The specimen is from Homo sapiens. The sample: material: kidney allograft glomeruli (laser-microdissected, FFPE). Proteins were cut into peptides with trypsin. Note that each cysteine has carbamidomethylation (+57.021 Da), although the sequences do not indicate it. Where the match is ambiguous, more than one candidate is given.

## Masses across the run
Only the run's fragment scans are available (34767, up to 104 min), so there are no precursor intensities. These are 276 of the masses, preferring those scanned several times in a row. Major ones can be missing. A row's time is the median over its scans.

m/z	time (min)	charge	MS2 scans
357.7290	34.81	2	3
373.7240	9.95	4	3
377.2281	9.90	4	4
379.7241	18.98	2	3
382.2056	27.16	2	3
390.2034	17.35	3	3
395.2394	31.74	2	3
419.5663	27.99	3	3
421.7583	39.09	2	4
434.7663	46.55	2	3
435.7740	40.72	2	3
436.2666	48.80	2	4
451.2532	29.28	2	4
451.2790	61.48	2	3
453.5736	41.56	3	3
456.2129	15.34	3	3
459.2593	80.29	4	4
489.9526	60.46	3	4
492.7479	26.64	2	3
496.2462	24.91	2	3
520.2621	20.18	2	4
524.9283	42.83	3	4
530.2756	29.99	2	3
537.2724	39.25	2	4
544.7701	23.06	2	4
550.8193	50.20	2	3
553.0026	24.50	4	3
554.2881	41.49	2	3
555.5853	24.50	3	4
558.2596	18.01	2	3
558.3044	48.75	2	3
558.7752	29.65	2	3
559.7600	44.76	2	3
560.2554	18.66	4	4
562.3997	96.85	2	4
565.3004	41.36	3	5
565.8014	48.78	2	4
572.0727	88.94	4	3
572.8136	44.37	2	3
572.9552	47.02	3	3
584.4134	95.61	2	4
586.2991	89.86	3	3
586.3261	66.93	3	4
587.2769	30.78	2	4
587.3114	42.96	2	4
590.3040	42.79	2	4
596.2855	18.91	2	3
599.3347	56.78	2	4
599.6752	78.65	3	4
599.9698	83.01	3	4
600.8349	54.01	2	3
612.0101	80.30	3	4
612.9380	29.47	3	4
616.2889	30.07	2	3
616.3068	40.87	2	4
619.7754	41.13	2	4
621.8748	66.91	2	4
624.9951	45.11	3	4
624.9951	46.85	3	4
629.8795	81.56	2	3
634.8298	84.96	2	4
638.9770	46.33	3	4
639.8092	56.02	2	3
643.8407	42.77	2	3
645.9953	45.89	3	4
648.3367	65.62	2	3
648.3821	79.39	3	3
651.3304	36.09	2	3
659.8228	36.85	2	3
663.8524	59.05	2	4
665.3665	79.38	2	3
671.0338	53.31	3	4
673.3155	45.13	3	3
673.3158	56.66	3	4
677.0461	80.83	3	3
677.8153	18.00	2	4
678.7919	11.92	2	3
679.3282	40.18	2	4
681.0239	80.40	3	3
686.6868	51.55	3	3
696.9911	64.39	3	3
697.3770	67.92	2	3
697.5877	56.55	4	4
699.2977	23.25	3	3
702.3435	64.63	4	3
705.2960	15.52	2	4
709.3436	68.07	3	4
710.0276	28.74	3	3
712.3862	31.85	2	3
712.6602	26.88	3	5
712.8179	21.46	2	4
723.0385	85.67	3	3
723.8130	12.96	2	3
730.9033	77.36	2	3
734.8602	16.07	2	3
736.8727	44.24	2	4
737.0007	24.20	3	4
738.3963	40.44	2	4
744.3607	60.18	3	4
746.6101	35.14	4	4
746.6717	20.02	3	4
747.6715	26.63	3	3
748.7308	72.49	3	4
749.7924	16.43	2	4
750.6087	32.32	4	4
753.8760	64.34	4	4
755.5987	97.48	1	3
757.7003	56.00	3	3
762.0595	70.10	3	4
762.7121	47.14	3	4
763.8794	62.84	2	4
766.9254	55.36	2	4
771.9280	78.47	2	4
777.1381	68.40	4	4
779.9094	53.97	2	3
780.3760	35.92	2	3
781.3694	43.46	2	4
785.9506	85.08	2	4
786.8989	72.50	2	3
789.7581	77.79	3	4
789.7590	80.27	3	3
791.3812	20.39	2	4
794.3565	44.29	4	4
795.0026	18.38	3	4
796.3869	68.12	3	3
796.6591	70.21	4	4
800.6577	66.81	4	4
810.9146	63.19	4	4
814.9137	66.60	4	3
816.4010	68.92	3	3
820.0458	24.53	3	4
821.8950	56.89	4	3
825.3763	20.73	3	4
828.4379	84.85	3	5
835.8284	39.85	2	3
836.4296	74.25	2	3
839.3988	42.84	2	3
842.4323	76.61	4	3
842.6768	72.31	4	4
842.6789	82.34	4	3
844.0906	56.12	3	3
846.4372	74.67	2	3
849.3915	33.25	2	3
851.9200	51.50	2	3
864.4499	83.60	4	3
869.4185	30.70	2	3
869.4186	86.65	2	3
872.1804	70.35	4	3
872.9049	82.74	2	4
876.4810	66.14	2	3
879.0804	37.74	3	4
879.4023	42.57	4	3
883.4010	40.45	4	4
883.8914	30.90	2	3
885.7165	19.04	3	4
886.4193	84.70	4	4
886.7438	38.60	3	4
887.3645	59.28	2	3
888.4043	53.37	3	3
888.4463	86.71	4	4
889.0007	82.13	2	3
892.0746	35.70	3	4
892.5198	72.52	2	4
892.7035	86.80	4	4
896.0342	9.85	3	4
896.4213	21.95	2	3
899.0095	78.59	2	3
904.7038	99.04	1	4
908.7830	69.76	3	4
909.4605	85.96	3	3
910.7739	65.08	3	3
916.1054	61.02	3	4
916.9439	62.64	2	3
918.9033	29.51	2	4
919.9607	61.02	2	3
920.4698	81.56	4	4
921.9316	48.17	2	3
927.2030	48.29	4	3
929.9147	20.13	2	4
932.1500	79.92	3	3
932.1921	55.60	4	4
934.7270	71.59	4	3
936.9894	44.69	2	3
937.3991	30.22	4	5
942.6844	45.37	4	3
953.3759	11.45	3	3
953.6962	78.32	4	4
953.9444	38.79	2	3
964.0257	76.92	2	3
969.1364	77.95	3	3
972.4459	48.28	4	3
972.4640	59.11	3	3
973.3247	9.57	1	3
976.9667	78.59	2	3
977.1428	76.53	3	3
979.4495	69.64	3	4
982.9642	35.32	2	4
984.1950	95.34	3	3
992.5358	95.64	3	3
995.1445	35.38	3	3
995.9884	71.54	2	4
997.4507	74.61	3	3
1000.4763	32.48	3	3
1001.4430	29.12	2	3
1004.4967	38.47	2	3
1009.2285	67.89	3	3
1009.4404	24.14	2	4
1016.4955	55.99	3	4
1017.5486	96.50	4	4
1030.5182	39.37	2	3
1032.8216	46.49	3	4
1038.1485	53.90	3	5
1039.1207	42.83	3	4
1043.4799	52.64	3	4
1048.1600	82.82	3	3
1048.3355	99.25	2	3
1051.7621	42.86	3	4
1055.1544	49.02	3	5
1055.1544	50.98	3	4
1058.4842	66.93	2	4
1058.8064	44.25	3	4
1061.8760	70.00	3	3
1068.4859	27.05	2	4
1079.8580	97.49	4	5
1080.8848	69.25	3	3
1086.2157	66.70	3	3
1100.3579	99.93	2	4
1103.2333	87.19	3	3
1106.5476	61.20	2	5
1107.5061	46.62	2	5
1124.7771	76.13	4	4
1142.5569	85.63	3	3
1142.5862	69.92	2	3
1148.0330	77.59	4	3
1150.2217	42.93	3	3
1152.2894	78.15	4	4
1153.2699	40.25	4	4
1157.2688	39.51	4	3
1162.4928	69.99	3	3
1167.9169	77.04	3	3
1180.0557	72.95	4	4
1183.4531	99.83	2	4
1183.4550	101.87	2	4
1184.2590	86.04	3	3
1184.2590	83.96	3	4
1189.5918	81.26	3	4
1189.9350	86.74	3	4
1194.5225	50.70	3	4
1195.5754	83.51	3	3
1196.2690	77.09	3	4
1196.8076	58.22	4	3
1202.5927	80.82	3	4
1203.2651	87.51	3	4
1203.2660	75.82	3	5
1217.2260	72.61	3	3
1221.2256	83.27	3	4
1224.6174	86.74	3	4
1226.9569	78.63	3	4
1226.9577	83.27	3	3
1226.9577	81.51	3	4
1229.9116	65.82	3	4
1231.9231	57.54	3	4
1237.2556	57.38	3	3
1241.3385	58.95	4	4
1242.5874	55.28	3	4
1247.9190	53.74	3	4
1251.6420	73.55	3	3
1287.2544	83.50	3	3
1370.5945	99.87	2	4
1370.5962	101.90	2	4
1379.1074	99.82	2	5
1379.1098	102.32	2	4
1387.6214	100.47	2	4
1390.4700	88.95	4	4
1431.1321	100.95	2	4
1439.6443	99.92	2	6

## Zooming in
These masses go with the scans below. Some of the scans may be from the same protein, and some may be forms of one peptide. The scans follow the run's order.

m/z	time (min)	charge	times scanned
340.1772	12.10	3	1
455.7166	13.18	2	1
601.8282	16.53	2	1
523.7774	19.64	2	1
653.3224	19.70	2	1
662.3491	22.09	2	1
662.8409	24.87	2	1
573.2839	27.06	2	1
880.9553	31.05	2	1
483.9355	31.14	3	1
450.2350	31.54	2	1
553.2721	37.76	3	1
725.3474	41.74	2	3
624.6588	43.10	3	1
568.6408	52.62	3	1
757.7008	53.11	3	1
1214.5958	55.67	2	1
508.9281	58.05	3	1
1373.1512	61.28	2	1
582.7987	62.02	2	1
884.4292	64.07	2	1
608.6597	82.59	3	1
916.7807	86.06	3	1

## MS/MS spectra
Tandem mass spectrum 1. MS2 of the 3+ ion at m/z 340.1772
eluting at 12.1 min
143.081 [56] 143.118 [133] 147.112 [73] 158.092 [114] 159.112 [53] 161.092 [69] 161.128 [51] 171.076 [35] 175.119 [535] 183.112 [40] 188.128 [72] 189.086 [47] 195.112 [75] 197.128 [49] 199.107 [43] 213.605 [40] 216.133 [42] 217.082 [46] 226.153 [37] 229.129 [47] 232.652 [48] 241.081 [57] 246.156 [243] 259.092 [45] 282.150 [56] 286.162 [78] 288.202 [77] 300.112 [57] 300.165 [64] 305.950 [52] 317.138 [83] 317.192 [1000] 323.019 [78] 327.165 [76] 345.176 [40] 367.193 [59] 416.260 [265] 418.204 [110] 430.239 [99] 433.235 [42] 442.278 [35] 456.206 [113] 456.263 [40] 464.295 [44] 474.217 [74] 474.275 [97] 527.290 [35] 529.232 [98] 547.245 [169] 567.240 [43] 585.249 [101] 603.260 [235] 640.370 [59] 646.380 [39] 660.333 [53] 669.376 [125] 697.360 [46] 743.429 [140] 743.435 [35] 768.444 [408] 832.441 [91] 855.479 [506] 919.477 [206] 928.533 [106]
Likeliest peptide: KSEEEVAAR (99%)
Assigned peaks:
175.119	y1 +R
246.156	y2 +A
317.192	y3 +A
416.260	y4 +V
216.133	b2 +KS
345.176	b3 +E
474.217	b4 +E
603.260	b5 +E
158.092	y1-NH3
229.129	y2-NH3
300.165	y3-NH3
527.290	y5-H2O
199.107	b2-NH3
327.165	b3-H2O
456.206	b4-H2O
585.249	b5-H2O
143.081	int AA
189.086	int SE-CO
217.082	int SE
241.081	int EE-H2O
259.092	int EE

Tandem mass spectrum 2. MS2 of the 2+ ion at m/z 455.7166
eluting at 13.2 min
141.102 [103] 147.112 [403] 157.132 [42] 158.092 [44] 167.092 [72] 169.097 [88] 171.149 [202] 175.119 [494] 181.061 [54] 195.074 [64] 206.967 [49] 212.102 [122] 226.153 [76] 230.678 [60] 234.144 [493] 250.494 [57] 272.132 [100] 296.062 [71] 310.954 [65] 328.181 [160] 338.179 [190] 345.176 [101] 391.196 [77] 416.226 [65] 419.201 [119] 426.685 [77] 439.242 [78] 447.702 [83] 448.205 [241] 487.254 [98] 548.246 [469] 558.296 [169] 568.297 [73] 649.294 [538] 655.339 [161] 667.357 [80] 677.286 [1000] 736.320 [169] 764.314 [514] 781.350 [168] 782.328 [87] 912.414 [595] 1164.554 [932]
Likeliest peptide: RDFEESK (95%)
Assigned peaks:
147.112	y1 +K
234.144	y2 +S
272.132	b2 +RD
419.201	b3 +F
548.246	b4 +E
677.286	b5 +E
764.314	b6 +S
345.176	y3-H2O
736.320	y6-H2O
649.294	a5

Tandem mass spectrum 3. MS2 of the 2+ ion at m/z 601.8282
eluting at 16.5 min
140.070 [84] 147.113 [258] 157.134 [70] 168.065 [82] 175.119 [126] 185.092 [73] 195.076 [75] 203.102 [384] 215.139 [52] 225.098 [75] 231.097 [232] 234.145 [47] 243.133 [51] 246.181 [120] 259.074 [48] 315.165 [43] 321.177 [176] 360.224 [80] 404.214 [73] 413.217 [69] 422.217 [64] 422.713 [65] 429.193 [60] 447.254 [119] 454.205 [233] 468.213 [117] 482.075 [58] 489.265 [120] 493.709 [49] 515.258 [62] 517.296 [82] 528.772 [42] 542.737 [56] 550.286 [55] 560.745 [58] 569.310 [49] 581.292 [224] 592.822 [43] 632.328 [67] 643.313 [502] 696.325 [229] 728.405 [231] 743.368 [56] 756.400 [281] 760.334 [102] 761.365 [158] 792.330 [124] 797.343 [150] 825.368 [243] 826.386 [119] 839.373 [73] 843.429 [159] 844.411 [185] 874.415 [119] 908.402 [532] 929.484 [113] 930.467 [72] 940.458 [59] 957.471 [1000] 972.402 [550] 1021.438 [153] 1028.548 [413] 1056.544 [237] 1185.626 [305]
Likeliest peptide: RTQEQISNVK (99%)
Assigned peaks:
147.113	y1 +K
246.181	y2 +V
360.224	y3 +N
447.254	y4 +S
515.258	b4
643.313	b5 +Q
756.400	b6 +I
843.429	b7 +S
422.217	b7++
957.471	b8 +N
1056.544	b9 +V
528.772	b9++
413.217	b7-H2O++
940.458	b8-NH3
728.405	a6
929.484	a8
1028.548	a9
592.822	parent-H2O++
315.165	int ISN
Probably mixed in: TEM[+15.9949]EDLM[+15.9949]SSK, charge 2, m/z 601.75; its peaks: b2 231.097, y2 234.145, y3 321.177, y4 468.213, y5 581.292, y6 696.325, y7 825.368, y8 972.402

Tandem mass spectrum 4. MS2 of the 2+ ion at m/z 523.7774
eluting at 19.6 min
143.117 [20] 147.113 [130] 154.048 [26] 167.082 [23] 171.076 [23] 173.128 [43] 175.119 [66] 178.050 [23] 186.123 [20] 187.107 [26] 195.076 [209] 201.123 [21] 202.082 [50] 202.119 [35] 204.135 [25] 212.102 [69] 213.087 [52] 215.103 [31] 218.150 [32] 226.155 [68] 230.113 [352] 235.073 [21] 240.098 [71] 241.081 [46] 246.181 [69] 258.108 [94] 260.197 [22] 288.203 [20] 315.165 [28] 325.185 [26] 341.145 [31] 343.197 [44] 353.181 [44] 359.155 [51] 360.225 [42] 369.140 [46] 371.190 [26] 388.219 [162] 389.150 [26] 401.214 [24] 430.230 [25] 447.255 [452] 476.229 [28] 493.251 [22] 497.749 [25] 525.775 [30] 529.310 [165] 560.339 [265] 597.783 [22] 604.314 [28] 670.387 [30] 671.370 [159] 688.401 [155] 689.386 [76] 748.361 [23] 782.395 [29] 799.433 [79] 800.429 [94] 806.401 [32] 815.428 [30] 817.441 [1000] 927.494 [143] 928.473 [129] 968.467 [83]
Against scan 3, the neutral mass is about 156.10 Da lighter. Recurring here: scan 3's y1, y2, y3 and y4. Shifted by that mass: scan 3's b4 to 359.155 (b3 here).
Likeliest peptide: TQEQISNVK (99%)
Assigned peaks:
147.113	y1 +K
246.181	y2 +V
360.225	y3 +N
447.255	y4 +S
560.339	y5 +I
688.401	y6 +Q
817.441	y7 +E
230.113	b2 +TQ
359.155	b3 +E
343.197	y3-NH3
430.230	y4-NH3
670.387	y6-H2O
671.370	y6-NH3
799.433	y7-H2O
927.494	y8-H2O
928.473	y8-NH3
212.102	b2-H2O
213.087	b2-NH3
341.145	b3-H2O
202.119	a2
173.128	int IS-CO
201.123	int IS
202.082	int SN
240.098	int QE-H2O
258.108	int QE
315.165	int ISN
353.181	int EQI-H2O
371.190	int EQI

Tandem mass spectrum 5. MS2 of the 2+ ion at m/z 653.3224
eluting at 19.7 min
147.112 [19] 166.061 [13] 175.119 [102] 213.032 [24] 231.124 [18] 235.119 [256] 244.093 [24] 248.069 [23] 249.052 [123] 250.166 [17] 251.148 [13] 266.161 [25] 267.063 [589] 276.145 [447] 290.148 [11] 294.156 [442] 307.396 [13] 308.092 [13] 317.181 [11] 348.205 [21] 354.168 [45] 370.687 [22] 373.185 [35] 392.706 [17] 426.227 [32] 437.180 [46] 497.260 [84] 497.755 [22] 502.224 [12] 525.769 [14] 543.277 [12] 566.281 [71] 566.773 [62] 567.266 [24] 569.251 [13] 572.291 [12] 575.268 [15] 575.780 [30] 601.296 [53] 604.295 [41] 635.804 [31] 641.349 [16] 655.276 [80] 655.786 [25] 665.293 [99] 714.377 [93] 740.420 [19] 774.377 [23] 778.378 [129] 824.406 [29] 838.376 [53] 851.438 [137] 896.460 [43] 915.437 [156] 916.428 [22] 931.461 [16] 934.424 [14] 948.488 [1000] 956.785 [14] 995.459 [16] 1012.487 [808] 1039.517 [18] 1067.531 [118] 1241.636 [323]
Likeliest peptide: GVHPHIVEM[+15.9949]DR (99%)
Assigned peaks:
175.119	y1 +R
290.148	y2 +D
437.180	y3 +M[+15.9949]
665.293	y5 +VE
778.378	y6 +I
915.437	y7 +H
1012.487	y8 +P
575.268	y9++ +H
294.156	b3 +GVH
641.349	b6 +PHI
740.420	b7 +V
373.185	y3-CH4SO
502.224	y4-CH4SO
601.296	y5-CH4SO
714.377	y6-CH4SO
851.438	y7-CH4SO
948.488	y8-CH4SO
995.459	y8-NH3
543.277	y9-CH4SO++
276.145	b3-H2O
426.227	b8-H2O++
1067.531	b10-CH4SO
266.161	a3
235.119	int HP
348.205	int PHI

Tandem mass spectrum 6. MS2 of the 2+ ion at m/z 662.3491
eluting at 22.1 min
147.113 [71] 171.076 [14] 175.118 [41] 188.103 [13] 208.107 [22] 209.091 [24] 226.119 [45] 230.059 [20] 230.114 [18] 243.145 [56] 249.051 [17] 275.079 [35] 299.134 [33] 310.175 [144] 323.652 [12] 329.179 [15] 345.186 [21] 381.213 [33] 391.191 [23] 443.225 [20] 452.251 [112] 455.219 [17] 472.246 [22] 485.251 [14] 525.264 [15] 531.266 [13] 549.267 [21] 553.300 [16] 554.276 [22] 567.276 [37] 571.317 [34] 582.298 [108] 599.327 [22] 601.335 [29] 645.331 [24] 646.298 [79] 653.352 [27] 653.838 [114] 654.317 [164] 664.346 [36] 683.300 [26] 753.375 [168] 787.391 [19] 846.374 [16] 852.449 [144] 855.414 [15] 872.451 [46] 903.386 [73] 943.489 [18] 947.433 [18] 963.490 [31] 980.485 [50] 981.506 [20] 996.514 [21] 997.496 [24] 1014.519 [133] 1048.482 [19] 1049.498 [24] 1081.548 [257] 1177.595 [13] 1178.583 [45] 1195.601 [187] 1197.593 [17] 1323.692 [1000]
Likeliest peptide: KNTQVVSDAAYK (99%)
Assigned peaks:
147.113	y1 +K
310.175	y2 +Y
381.213	y3 +A
452.251	y4 +A
567.276	y5 +D
654.317	y6 +S
753.375	y7 +V
852.449	y8 +V
980.485	y9 +Q
1081.548	y10 +T
1195.601	y11 +N
243.145	b2 +KN
472.246	b4 +TQ
571.317	b5 +V
872.451	b8 +VSD
943.489	b9 +A
1014.519	b10 +A
1177.595	b11 +Y
549.267	y5-H2O
963.490	y9-NH3
1178.583	y11-NH3
226.119	b2-NH3
455.219	b4-NH3
553.300	b5-H2O
855.414	b8-NH3
996.514	b10-H2O
997.496	b10-NH3
653.352	parent-H2O++
653.838	parent-NH3++
1323.692	parent
230.114	int TQ
329.179	int TQV
443.225	int NTQV

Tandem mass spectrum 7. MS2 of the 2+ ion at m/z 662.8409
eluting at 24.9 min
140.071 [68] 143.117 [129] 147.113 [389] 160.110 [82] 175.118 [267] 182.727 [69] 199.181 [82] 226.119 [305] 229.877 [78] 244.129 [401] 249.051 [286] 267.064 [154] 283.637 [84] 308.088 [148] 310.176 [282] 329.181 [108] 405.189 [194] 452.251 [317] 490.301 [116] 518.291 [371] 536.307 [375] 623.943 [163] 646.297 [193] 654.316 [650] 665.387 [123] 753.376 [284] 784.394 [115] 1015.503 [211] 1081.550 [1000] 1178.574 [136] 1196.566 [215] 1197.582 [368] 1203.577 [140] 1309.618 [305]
Relative to scan 6, this peptide measures about 0.98 Da heavier. Shared peaks include that scan's y1, y2, y4, y7 and y10. Moved by the same mass: scan 6's b2 to 244.129, b10 to 1015.503, b11 to 1178.574.
Likeliest peptide: KN[+0.9840]TQVVSDAAYK (99%)
Assigned peaks:
147.113	y1 +K
310.176	y2 +Y
452.251	y4 +AA
753.376	y7 +VSD
1081.550	y10 +TQV
244.129	b2 +KN[+0.9840]
1015.503	b10
1178.574	b11 +Y
226.119	b2-H2O
329.181	int TQV

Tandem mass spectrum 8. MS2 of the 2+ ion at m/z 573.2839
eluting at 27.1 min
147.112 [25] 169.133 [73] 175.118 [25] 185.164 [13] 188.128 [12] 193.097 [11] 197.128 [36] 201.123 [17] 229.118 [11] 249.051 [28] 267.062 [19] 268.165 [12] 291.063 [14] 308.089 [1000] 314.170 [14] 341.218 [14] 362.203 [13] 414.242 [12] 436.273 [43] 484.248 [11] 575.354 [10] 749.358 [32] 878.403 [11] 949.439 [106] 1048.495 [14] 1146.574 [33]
Likeliest peptide: PVAESWNSQK (99%)
Assigned peaks:
147.112	y1 +K
362.203	y3 +SQ
749.358	y6 +SWN
878.403	y7 +E
949.439	y8 +A
1048.495	y9 +V
197.128	b2 +PV
268.165	b3 +A
484.248	b5 +ES
169.133	a2

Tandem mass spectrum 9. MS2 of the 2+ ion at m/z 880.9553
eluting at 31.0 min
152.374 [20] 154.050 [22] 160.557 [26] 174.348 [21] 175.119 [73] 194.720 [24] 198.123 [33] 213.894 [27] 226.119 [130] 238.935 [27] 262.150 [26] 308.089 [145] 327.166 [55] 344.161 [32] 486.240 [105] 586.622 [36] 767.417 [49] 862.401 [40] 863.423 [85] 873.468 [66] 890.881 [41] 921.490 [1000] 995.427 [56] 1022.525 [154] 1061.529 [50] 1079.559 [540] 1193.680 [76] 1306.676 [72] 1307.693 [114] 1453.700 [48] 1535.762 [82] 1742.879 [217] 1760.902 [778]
Likeliest peptide: PQTQNLGTPGPALSHSR (99%)
Assigned peaks:
175.119	y1 +R
262.150	y2 +S
486.240	y4 +SH
767.417	y7 +PAL
921.490	y9 +PG
1022.525	y10 +T
1079.559	y11 +G
1306.676	y13 +NL
226.119	b2 +PQ
327.166	b3 +T
198.123	a2
1760.902	parent

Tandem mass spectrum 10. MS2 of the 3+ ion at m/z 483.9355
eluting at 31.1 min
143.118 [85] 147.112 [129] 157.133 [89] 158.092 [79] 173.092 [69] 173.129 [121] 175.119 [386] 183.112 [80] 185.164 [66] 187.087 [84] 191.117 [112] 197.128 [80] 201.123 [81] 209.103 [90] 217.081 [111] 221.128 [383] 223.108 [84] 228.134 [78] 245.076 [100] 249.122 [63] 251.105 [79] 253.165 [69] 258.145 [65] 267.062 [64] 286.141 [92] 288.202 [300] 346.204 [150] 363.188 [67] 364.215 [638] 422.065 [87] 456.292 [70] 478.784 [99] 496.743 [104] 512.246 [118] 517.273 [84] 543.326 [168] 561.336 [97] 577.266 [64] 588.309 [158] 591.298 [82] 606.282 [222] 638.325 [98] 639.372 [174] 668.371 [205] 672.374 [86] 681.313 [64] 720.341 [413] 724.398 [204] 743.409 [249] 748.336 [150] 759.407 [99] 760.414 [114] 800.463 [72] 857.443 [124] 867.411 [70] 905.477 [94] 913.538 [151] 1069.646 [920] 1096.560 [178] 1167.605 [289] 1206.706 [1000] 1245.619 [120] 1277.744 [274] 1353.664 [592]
Likeliest peptide: GDAHLRPTSLVQR (99%)
Assigned peaks:
175.119	y1 +R
800.463	y7
478.784	y8++ +R
1069.646	y9 +L
1206.706	y10 +H
1277.744	y11 +A
639.372	y11++
158.092	y1-NH3
Probably mixed in: VGEAWQERPGAPR, charge 3, m/z 484.92; its peaks: b3 286.141, y9 1096.560, y10 1167.605, y12 1353.664

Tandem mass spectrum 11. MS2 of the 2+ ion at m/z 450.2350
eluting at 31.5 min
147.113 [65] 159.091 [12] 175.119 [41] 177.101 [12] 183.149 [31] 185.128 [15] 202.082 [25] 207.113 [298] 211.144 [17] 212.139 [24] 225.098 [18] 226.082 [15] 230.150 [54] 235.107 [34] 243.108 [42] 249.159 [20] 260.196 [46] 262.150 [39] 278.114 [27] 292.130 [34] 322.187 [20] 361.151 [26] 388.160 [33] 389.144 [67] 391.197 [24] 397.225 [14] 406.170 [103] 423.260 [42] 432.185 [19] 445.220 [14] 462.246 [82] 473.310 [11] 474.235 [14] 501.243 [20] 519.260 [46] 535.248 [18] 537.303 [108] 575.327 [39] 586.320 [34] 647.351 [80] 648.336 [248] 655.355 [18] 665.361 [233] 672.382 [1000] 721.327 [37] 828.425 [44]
Likeliest peptide: AYQNYIK (99%)
Assigned peaks:
147.113	y1 +K
260.196	y2 +I
423.260	y3 +Y
537.303	y4 +N
665.361	y5 +Q
828.425	y6 +Y
235.107	b2 +AY
648.336	y5-NH3
207.113	a2
391.197	int NYI
406.170	int YQN
519.260	int QNYI

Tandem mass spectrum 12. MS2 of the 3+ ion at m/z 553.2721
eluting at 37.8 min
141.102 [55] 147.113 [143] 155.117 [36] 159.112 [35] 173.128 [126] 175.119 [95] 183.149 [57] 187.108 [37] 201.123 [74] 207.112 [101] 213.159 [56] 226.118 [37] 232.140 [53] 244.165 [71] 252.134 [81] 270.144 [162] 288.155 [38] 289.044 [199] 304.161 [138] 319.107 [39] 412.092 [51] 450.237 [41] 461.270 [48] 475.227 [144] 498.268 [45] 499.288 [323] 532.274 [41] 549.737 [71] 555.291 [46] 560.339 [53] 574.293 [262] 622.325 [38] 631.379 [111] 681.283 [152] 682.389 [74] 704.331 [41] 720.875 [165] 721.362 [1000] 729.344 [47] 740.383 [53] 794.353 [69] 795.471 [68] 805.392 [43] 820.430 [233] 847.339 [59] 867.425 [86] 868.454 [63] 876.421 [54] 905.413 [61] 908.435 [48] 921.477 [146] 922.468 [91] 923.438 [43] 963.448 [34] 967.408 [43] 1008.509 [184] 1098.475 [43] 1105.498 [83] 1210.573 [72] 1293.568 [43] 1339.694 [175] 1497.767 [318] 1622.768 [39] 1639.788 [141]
Likeliest peptide: CGTYRPEYAVNSIK (99%)
Assigned peaks:
147.113	y1 +K
461.270	y4 +NSI
560.339	y5 +V
631.379	y6 +A
1339.694	y11
720.875	y12++ +T
1497.767	y13 +G
319.107	b3 +CGT
1098.475	b9
549.737	b9++
740.383	y13-H2O++
847.339	b7-NH3
1293.568	b11-H2O

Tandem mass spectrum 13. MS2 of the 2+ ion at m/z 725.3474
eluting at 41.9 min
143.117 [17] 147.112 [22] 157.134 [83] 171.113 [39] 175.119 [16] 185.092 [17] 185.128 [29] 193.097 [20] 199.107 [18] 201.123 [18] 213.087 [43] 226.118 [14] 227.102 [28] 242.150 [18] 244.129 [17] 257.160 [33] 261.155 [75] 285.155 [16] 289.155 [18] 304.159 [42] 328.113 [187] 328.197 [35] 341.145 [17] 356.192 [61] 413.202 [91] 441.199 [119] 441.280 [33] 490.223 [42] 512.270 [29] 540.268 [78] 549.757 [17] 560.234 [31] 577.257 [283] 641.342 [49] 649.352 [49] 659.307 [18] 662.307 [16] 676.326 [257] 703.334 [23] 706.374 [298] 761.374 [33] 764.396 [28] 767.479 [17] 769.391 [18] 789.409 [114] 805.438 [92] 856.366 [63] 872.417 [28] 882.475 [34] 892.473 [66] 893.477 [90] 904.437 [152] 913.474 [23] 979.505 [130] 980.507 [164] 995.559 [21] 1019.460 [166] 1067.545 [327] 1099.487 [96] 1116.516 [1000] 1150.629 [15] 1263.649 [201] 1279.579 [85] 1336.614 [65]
Likeliest peptide: IGYPDDIVSNDNK (99%)
Assigned peaks:
147.112	y1 +K
261.155	y2 +N
490.223	y4 +ND
577.257	y5 +S
676.326	y6 +V
789.409	y7 +I
904.437	y8 +D
1019.460	y9 +D
1116.516	y10 +P
1279.579	y11 +Y
171.113	b2 +IG
244.129	y2-NH3
560.234	y5-NH3
1099.487	y10-NH3
549.757	y10-H2O++
143.117	a2
185.092	int PD-CO
213.087	int PD
328.113	int PDD
441.199	int PDDI
540.268	int PDDIV
Probably mixed in: AIGGGLSSVGGGSSTIK, charge 2, m/z 724.39; its peaks: b2 185.128, b3 242.150, b5 356.192, y7 649.352, y8 706.374, y9 805.438, y10 892.473, b12 913.474, y11 979.505, y15 1263.649

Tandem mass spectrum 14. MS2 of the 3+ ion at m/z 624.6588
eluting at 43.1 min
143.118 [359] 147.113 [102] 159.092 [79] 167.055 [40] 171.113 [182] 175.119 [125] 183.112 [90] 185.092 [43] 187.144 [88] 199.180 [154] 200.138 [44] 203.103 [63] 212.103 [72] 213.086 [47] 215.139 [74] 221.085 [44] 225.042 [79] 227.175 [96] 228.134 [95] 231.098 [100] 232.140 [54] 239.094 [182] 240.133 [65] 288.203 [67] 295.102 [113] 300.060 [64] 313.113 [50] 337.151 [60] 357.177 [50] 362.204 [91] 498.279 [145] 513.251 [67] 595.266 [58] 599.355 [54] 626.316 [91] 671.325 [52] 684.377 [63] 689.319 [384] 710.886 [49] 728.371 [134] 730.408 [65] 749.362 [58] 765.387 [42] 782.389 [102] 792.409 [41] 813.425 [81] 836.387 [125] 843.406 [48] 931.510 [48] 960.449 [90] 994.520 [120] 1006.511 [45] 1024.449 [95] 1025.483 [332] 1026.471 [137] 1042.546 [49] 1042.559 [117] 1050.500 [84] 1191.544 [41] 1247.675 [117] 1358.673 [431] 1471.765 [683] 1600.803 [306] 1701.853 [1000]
Relative to scan 8, this peptide measures about 726.40 Da heavier. Recurring here: that scan's y1, y3 and y6.
Likeliest peptide: AVTELGRPVAESWNSQK (85%); or other (15%)
Assigned peaks:
147.113	y1 +K
362.204	y3 +SQ
749.362	y6 +SWN
1358.673	y12
1471.765	y13 +L
1600.803	y14 +E
1701.853	y15 +T
171.113	b2 +AV
671.325	y12-NH3++
143.118	a2
203.103	int TE-CO
213.086	int TE-H2O
231.098	int TE
159.092	Imm-W

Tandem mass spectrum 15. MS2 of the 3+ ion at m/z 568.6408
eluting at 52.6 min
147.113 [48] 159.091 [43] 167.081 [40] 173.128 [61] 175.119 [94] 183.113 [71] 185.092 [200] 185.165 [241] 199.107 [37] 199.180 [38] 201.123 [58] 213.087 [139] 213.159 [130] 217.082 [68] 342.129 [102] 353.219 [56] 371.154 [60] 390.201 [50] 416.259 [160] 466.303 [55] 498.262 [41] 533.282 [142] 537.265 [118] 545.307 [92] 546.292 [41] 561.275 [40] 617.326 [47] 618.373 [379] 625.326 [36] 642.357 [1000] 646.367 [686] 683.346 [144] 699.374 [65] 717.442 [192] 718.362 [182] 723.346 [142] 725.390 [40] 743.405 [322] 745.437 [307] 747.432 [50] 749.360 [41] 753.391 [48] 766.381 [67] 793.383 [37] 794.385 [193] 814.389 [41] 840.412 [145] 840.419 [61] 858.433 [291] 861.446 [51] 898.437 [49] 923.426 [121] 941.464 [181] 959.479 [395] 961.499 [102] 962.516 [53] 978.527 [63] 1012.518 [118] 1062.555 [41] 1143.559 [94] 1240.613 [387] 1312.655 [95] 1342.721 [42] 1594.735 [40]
Likeliest peptide: GR[+28.0313]GFSIVTDTPELQR (85%); or other (15%)
Assigned peaks:
175.119	y1 +R
416.259	y3 +LQ
545.307	y4 +E
642.357	y5 +P
743.405	y6 +T
858.433	y7 +D
959.479	y8 +T
533.282	b5
646.367	b6 +I
745.437	b7 +V
961.499	b9 +TD
1062.555	b10 +T
625.326	y5-NH3
725.390	y6-H2O
840.419	y7-H2O
941.464	y8-H2O
618.373	a6
717.442	a7
173.128	int SI-CO
183.113	int SI-H2O
185.165	int IV-CO
199.107	int TP
201.123	int SI
213.159	int IV
217.082	int TD

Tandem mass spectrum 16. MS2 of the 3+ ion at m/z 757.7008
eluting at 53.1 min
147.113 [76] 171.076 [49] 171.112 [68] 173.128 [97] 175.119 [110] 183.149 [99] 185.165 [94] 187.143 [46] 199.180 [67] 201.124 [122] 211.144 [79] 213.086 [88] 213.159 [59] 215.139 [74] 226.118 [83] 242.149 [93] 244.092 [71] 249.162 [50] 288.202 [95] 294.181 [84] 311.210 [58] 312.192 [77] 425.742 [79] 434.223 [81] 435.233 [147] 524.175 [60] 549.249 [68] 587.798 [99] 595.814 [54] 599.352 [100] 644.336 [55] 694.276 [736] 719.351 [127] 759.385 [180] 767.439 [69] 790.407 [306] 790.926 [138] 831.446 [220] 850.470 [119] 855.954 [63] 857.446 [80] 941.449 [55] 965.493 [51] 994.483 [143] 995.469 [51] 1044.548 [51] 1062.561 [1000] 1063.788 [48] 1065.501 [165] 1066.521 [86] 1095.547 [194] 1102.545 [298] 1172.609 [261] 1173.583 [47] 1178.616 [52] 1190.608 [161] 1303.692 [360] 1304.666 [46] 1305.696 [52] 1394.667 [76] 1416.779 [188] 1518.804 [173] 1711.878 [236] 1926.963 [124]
Likeliest peptide: GGETSEMYLIQPDSSVK[+14.0157]PYR (85%); or other (15%)
Assigned peaks:
175.119	y1 +R
435.233	y3 +PY
850.470	y7
425.742	y7++
965.493	y8 +D
1062.561	y9 +P
1190.608	y10 +Q
595.814	y10++
1303.692	y11 +I
1416.779	y12 +L
855.954	y14++ +MY
1926.963	y16 +SE
244.092	b3 +GGE
1044.548	y9-H2O
1172.609	y10-H2O
1173.583	y10-NH3

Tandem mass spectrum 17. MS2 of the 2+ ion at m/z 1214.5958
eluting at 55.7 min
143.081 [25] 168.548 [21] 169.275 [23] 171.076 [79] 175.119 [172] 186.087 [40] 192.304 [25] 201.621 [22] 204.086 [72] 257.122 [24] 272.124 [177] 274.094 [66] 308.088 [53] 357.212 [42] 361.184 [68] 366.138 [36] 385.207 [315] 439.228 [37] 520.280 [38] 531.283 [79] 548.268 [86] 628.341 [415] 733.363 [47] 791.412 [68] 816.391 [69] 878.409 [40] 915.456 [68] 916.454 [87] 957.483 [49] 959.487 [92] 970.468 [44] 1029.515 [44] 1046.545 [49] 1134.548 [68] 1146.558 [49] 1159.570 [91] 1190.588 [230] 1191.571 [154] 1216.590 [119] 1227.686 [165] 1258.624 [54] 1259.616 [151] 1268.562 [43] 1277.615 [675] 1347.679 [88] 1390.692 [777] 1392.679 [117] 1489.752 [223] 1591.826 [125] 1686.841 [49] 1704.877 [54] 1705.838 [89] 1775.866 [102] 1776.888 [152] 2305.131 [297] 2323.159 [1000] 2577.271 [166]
Likeliest peptide: no confident match

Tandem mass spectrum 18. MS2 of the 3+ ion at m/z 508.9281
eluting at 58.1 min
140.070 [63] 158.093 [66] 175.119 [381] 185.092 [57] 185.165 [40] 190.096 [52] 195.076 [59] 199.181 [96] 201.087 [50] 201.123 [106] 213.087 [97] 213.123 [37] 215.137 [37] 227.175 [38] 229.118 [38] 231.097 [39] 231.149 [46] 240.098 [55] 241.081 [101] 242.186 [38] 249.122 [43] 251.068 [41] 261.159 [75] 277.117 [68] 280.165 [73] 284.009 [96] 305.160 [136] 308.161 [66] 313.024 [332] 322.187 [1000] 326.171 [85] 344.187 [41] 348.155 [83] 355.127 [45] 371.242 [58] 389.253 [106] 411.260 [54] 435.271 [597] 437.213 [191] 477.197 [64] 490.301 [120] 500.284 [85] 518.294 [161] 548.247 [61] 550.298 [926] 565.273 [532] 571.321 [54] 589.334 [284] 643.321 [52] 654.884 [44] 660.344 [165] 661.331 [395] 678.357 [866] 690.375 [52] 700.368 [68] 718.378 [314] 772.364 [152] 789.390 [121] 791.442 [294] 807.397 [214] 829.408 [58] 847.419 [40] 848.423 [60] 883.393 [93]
Likeliest peptide: KLFEAEEQDLFR (99%)
Assigned peaks:
175.119	y1 +R
322.187	y2 +F
435.271	y3 +L
550.298	y4 +D
678.357	y5 +Q
807.397	y6 +E
242.186	b2 +KL
389.253	b3 +F
518.294	b4 +E
589.334	b5 +A
718.378	b6 +E
847.419	b7 +E
158.093	y1-NH3
305.160	y2-NH3
660.344	y5-H2O
661.331	y5-NH3
789.390	y6-H2O
371.242	b3-H2O
500.284	b4-H2O
571.321	b5-H2O
700.368	b6-H2O
829.408	b7-H2O
490.301	a4
201.087	int EA
201.123	int DL-CO
229.118	int DL
249.122	int FE-CO
261.159	int LF
277.117	int FE
348.155	int FEA
477.197	int FEAE

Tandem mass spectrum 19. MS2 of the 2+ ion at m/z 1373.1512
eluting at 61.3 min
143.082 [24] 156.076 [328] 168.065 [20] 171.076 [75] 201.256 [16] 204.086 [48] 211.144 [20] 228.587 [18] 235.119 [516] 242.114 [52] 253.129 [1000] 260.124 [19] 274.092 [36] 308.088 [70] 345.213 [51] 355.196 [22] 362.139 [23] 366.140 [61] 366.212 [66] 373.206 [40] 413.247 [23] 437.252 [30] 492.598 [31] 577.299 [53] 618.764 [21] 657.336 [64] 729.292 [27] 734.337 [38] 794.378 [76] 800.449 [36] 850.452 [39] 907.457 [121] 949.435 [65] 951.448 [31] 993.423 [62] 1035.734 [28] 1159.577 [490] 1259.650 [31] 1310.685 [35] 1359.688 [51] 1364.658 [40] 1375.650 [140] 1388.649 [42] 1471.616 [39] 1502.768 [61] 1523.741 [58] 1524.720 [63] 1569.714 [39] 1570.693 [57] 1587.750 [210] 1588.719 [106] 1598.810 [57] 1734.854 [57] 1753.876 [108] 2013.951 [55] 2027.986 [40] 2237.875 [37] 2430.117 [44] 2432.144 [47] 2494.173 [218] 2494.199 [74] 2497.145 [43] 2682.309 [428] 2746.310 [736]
Likeliest peptide: TTGIVM[+15.9949]DSGDGFTHTVPIYEGNALPH (80%); or other (20%)
Assigned peaks:
156.076	y1 +H
253.129	y2 +P
366.212	y3 +L
437.252	y4 +A
1310.685	y12
260.124	b3 +TTG
373.206	b4 +I
734.337	b7 +VM[+15.9949]D
993.423	b10 +SGD
235.119	y2-H2O
1734.854	y16-H2O
242.114	b3-H2O
355.196	b4-H2O
345.213	a4
362.139	int VM[+15.9949]D

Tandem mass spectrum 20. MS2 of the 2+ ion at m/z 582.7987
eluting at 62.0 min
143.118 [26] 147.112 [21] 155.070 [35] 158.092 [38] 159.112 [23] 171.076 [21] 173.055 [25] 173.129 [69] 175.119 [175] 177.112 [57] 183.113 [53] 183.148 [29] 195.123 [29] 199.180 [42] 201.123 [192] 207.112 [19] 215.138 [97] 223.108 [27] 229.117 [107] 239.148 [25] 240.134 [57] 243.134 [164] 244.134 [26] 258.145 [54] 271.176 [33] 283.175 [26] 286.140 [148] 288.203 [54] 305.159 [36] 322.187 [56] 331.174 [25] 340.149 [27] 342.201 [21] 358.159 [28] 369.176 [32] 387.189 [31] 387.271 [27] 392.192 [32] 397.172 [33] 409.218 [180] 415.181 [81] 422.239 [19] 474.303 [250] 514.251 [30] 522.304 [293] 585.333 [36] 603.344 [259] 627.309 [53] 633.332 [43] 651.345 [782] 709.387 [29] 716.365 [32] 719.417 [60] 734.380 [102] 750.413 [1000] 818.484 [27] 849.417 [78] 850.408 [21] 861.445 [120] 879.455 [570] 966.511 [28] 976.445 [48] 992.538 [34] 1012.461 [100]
Likeliest peptide: GDLEVELSFR (99%)
Assigned peaks:
175.119	y1 +R
322.187	y2 +F
409.218	y3 +S
522.304	y4 +L
651.345	y5 +E
750.413	y6 +V
879.455	y7 +E
992.538	y8 +L
173.055	b2 +GD
286.140	b3 +L
415.181	b4 +E
514.251	b5 +V
158.092	y1-NH3
305.159	y2-NH3
392.192	y3-NH3
633.332	y5-H2O
861.445	y7-H2O
397.172	b4-H2O
258.145	a3
387.189	a4
173.129	int LS-CO
183.113	int LS-H2O
201.123	int LS
215.138	int LE-CO
229.117	int DL
243.134	int LE
340.149	int DLE-H2O
342.201	int LEV
358.159	int DLE

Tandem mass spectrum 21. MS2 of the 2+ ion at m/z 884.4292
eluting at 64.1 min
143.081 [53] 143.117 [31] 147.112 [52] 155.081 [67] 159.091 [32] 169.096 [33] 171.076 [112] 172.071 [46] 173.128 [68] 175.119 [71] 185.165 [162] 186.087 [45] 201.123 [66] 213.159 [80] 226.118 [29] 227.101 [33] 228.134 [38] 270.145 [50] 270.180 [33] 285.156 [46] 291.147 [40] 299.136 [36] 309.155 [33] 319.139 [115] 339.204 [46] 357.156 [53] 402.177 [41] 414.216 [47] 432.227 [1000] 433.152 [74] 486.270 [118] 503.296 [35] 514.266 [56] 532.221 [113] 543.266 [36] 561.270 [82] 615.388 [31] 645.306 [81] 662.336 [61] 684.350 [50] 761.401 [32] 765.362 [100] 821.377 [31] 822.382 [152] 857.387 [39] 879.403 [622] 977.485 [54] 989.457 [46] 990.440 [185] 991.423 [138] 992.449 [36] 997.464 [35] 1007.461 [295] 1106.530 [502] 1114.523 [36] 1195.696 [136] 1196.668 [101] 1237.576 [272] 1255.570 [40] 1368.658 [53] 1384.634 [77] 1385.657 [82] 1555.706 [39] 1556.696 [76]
Likeliest peptide: not identified

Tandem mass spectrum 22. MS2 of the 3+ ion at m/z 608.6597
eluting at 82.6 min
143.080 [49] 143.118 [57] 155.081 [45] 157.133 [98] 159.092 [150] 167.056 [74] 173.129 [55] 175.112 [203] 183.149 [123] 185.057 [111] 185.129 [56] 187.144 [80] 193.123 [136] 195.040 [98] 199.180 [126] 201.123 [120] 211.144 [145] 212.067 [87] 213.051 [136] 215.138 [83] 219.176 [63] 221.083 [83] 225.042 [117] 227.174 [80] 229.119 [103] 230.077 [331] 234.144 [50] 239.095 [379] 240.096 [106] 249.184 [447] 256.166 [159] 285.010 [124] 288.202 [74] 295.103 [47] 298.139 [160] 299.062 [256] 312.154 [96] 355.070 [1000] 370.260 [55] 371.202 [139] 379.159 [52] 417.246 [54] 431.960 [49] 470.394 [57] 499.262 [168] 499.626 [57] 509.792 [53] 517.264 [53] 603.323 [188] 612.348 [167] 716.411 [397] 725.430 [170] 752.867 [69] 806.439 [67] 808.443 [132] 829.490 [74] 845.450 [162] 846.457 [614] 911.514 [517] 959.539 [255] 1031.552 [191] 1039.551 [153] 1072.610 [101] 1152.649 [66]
Likeliest peptide: DNIDITLQWLIQHSK (99%)
Assigned peaks:
234.144	y2 +SK
371.202	y3 +H
499.262	y4 +Q
612.348	y5 +I
725.430	y6 +L
911.514	y7 +W
1039.551	y8 +Q
1152.649	y9 +L
230.077	b2 +DN
846.457	y14-NH3++
212.067	b2-H2O
213.051	b2-NH3
159.092	Imm-W
Probably mixed in: AALLELWELR, charge 2, m/z 607.35; its peaks: b2 143.080, b3 256.166, y2 288.202, y3 417.246, y4 603.323, y5 716.411, y6 845.450

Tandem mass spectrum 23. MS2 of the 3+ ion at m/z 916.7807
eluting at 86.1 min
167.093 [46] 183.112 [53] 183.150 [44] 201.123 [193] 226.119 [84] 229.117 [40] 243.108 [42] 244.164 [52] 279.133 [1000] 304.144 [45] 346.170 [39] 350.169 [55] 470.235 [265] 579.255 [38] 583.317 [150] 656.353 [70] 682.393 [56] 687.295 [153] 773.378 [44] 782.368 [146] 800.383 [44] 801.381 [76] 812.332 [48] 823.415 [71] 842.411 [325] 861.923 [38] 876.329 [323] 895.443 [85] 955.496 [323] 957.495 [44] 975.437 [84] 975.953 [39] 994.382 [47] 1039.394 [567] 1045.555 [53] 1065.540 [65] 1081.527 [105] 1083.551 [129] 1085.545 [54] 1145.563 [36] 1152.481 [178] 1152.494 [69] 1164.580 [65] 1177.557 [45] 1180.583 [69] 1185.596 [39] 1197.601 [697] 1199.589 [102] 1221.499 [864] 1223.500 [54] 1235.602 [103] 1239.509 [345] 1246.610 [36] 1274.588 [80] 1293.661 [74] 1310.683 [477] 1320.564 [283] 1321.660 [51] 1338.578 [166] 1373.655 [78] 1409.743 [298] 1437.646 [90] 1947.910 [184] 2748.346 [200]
Likeliest peptide: unidentified

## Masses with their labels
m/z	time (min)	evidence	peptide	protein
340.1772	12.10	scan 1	KSEEEVAAR	LTF
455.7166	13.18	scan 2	RDFEESK	NEBL
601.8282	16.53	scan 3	RTQEQISNVK	NEBL
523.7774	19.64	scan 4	TQEQISNVK	NEBL
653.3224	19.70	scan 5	GVHPHIVEM[+15.9949]DR	NEBL (or a close relative)
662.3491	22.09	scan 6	KNTQVVSDAAYK	NEBL (or a close relative)
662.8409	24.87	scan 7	KN[+0.9840]TQVVSDAAYK	NEBL (or a close relative)
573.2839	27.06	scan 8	PVAESWNSQK	HLA-DRB3
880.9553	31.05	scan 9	PQTQNLGTPGPALSHSR	SORBS3
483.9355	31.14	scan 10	GDAHLRPTSLVQR	TNKS1BP1
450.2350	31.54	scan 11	AYQNYIK	MME
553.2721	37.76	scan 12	CGTYRPEYAVNSIK	MME
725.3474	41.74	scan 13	IGYPDDIVSNDNK	MME
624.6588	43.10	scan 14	AVTELGRPVAESWNSQK	HLA-DRB3
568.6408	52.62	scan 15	GR[+28.0313]GFSIVTDTPELQR	NEBL
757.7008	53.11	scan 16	GGETSEMYLIQPDSSVK[+14.0157]PYR	FGB
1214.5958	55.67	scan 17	unlabelled	-
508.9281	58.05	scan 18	KLFEAEEQDLFR	EHD3
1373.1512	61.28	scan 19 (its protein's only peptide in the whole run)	TTGIVM[+15.9949]DSGDGFTHTVPIYEGNALPH (uncertain)	POTEKP, if the peptide is right (rests on one peptide)
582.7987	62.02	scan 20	GDLEVELSFR	SORBS3
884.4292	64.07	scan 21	unlabelled	-
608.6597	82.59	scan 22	DNIDITLQWLIQHSK	ARL8B (or a close relative)
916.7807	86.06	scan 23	unlabelled	-

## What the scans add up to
- Scans 2, 3, 4, 5, 6, 7 and 15: 6 peptides of Isoform 2 of Nebulette (NEBL, O76041-2). These scans cover residues 88-109, 112-121 and 148-170 of its 270 residues. 2 of the peptides could also come from a close relative.
- Scans 8 and 14: 2 peptides of HLA class II histocompatibility antigen, DR beta 3 chain (HLA-DRB3, P79483). These scans cover residues 78-94 of its 266 residues.
- Scans 9 and 20: 2 peptides of Vinexin (SORBS3, O60504). These scans cover residues 467-476 and 578-594 of its 671 residues.
- Scans 11, 12 and 13: 3 peptides of Neprilysin (MME, P08473). These scans cover residues 480-492, 661-667 and 695-708 of its 750 residues.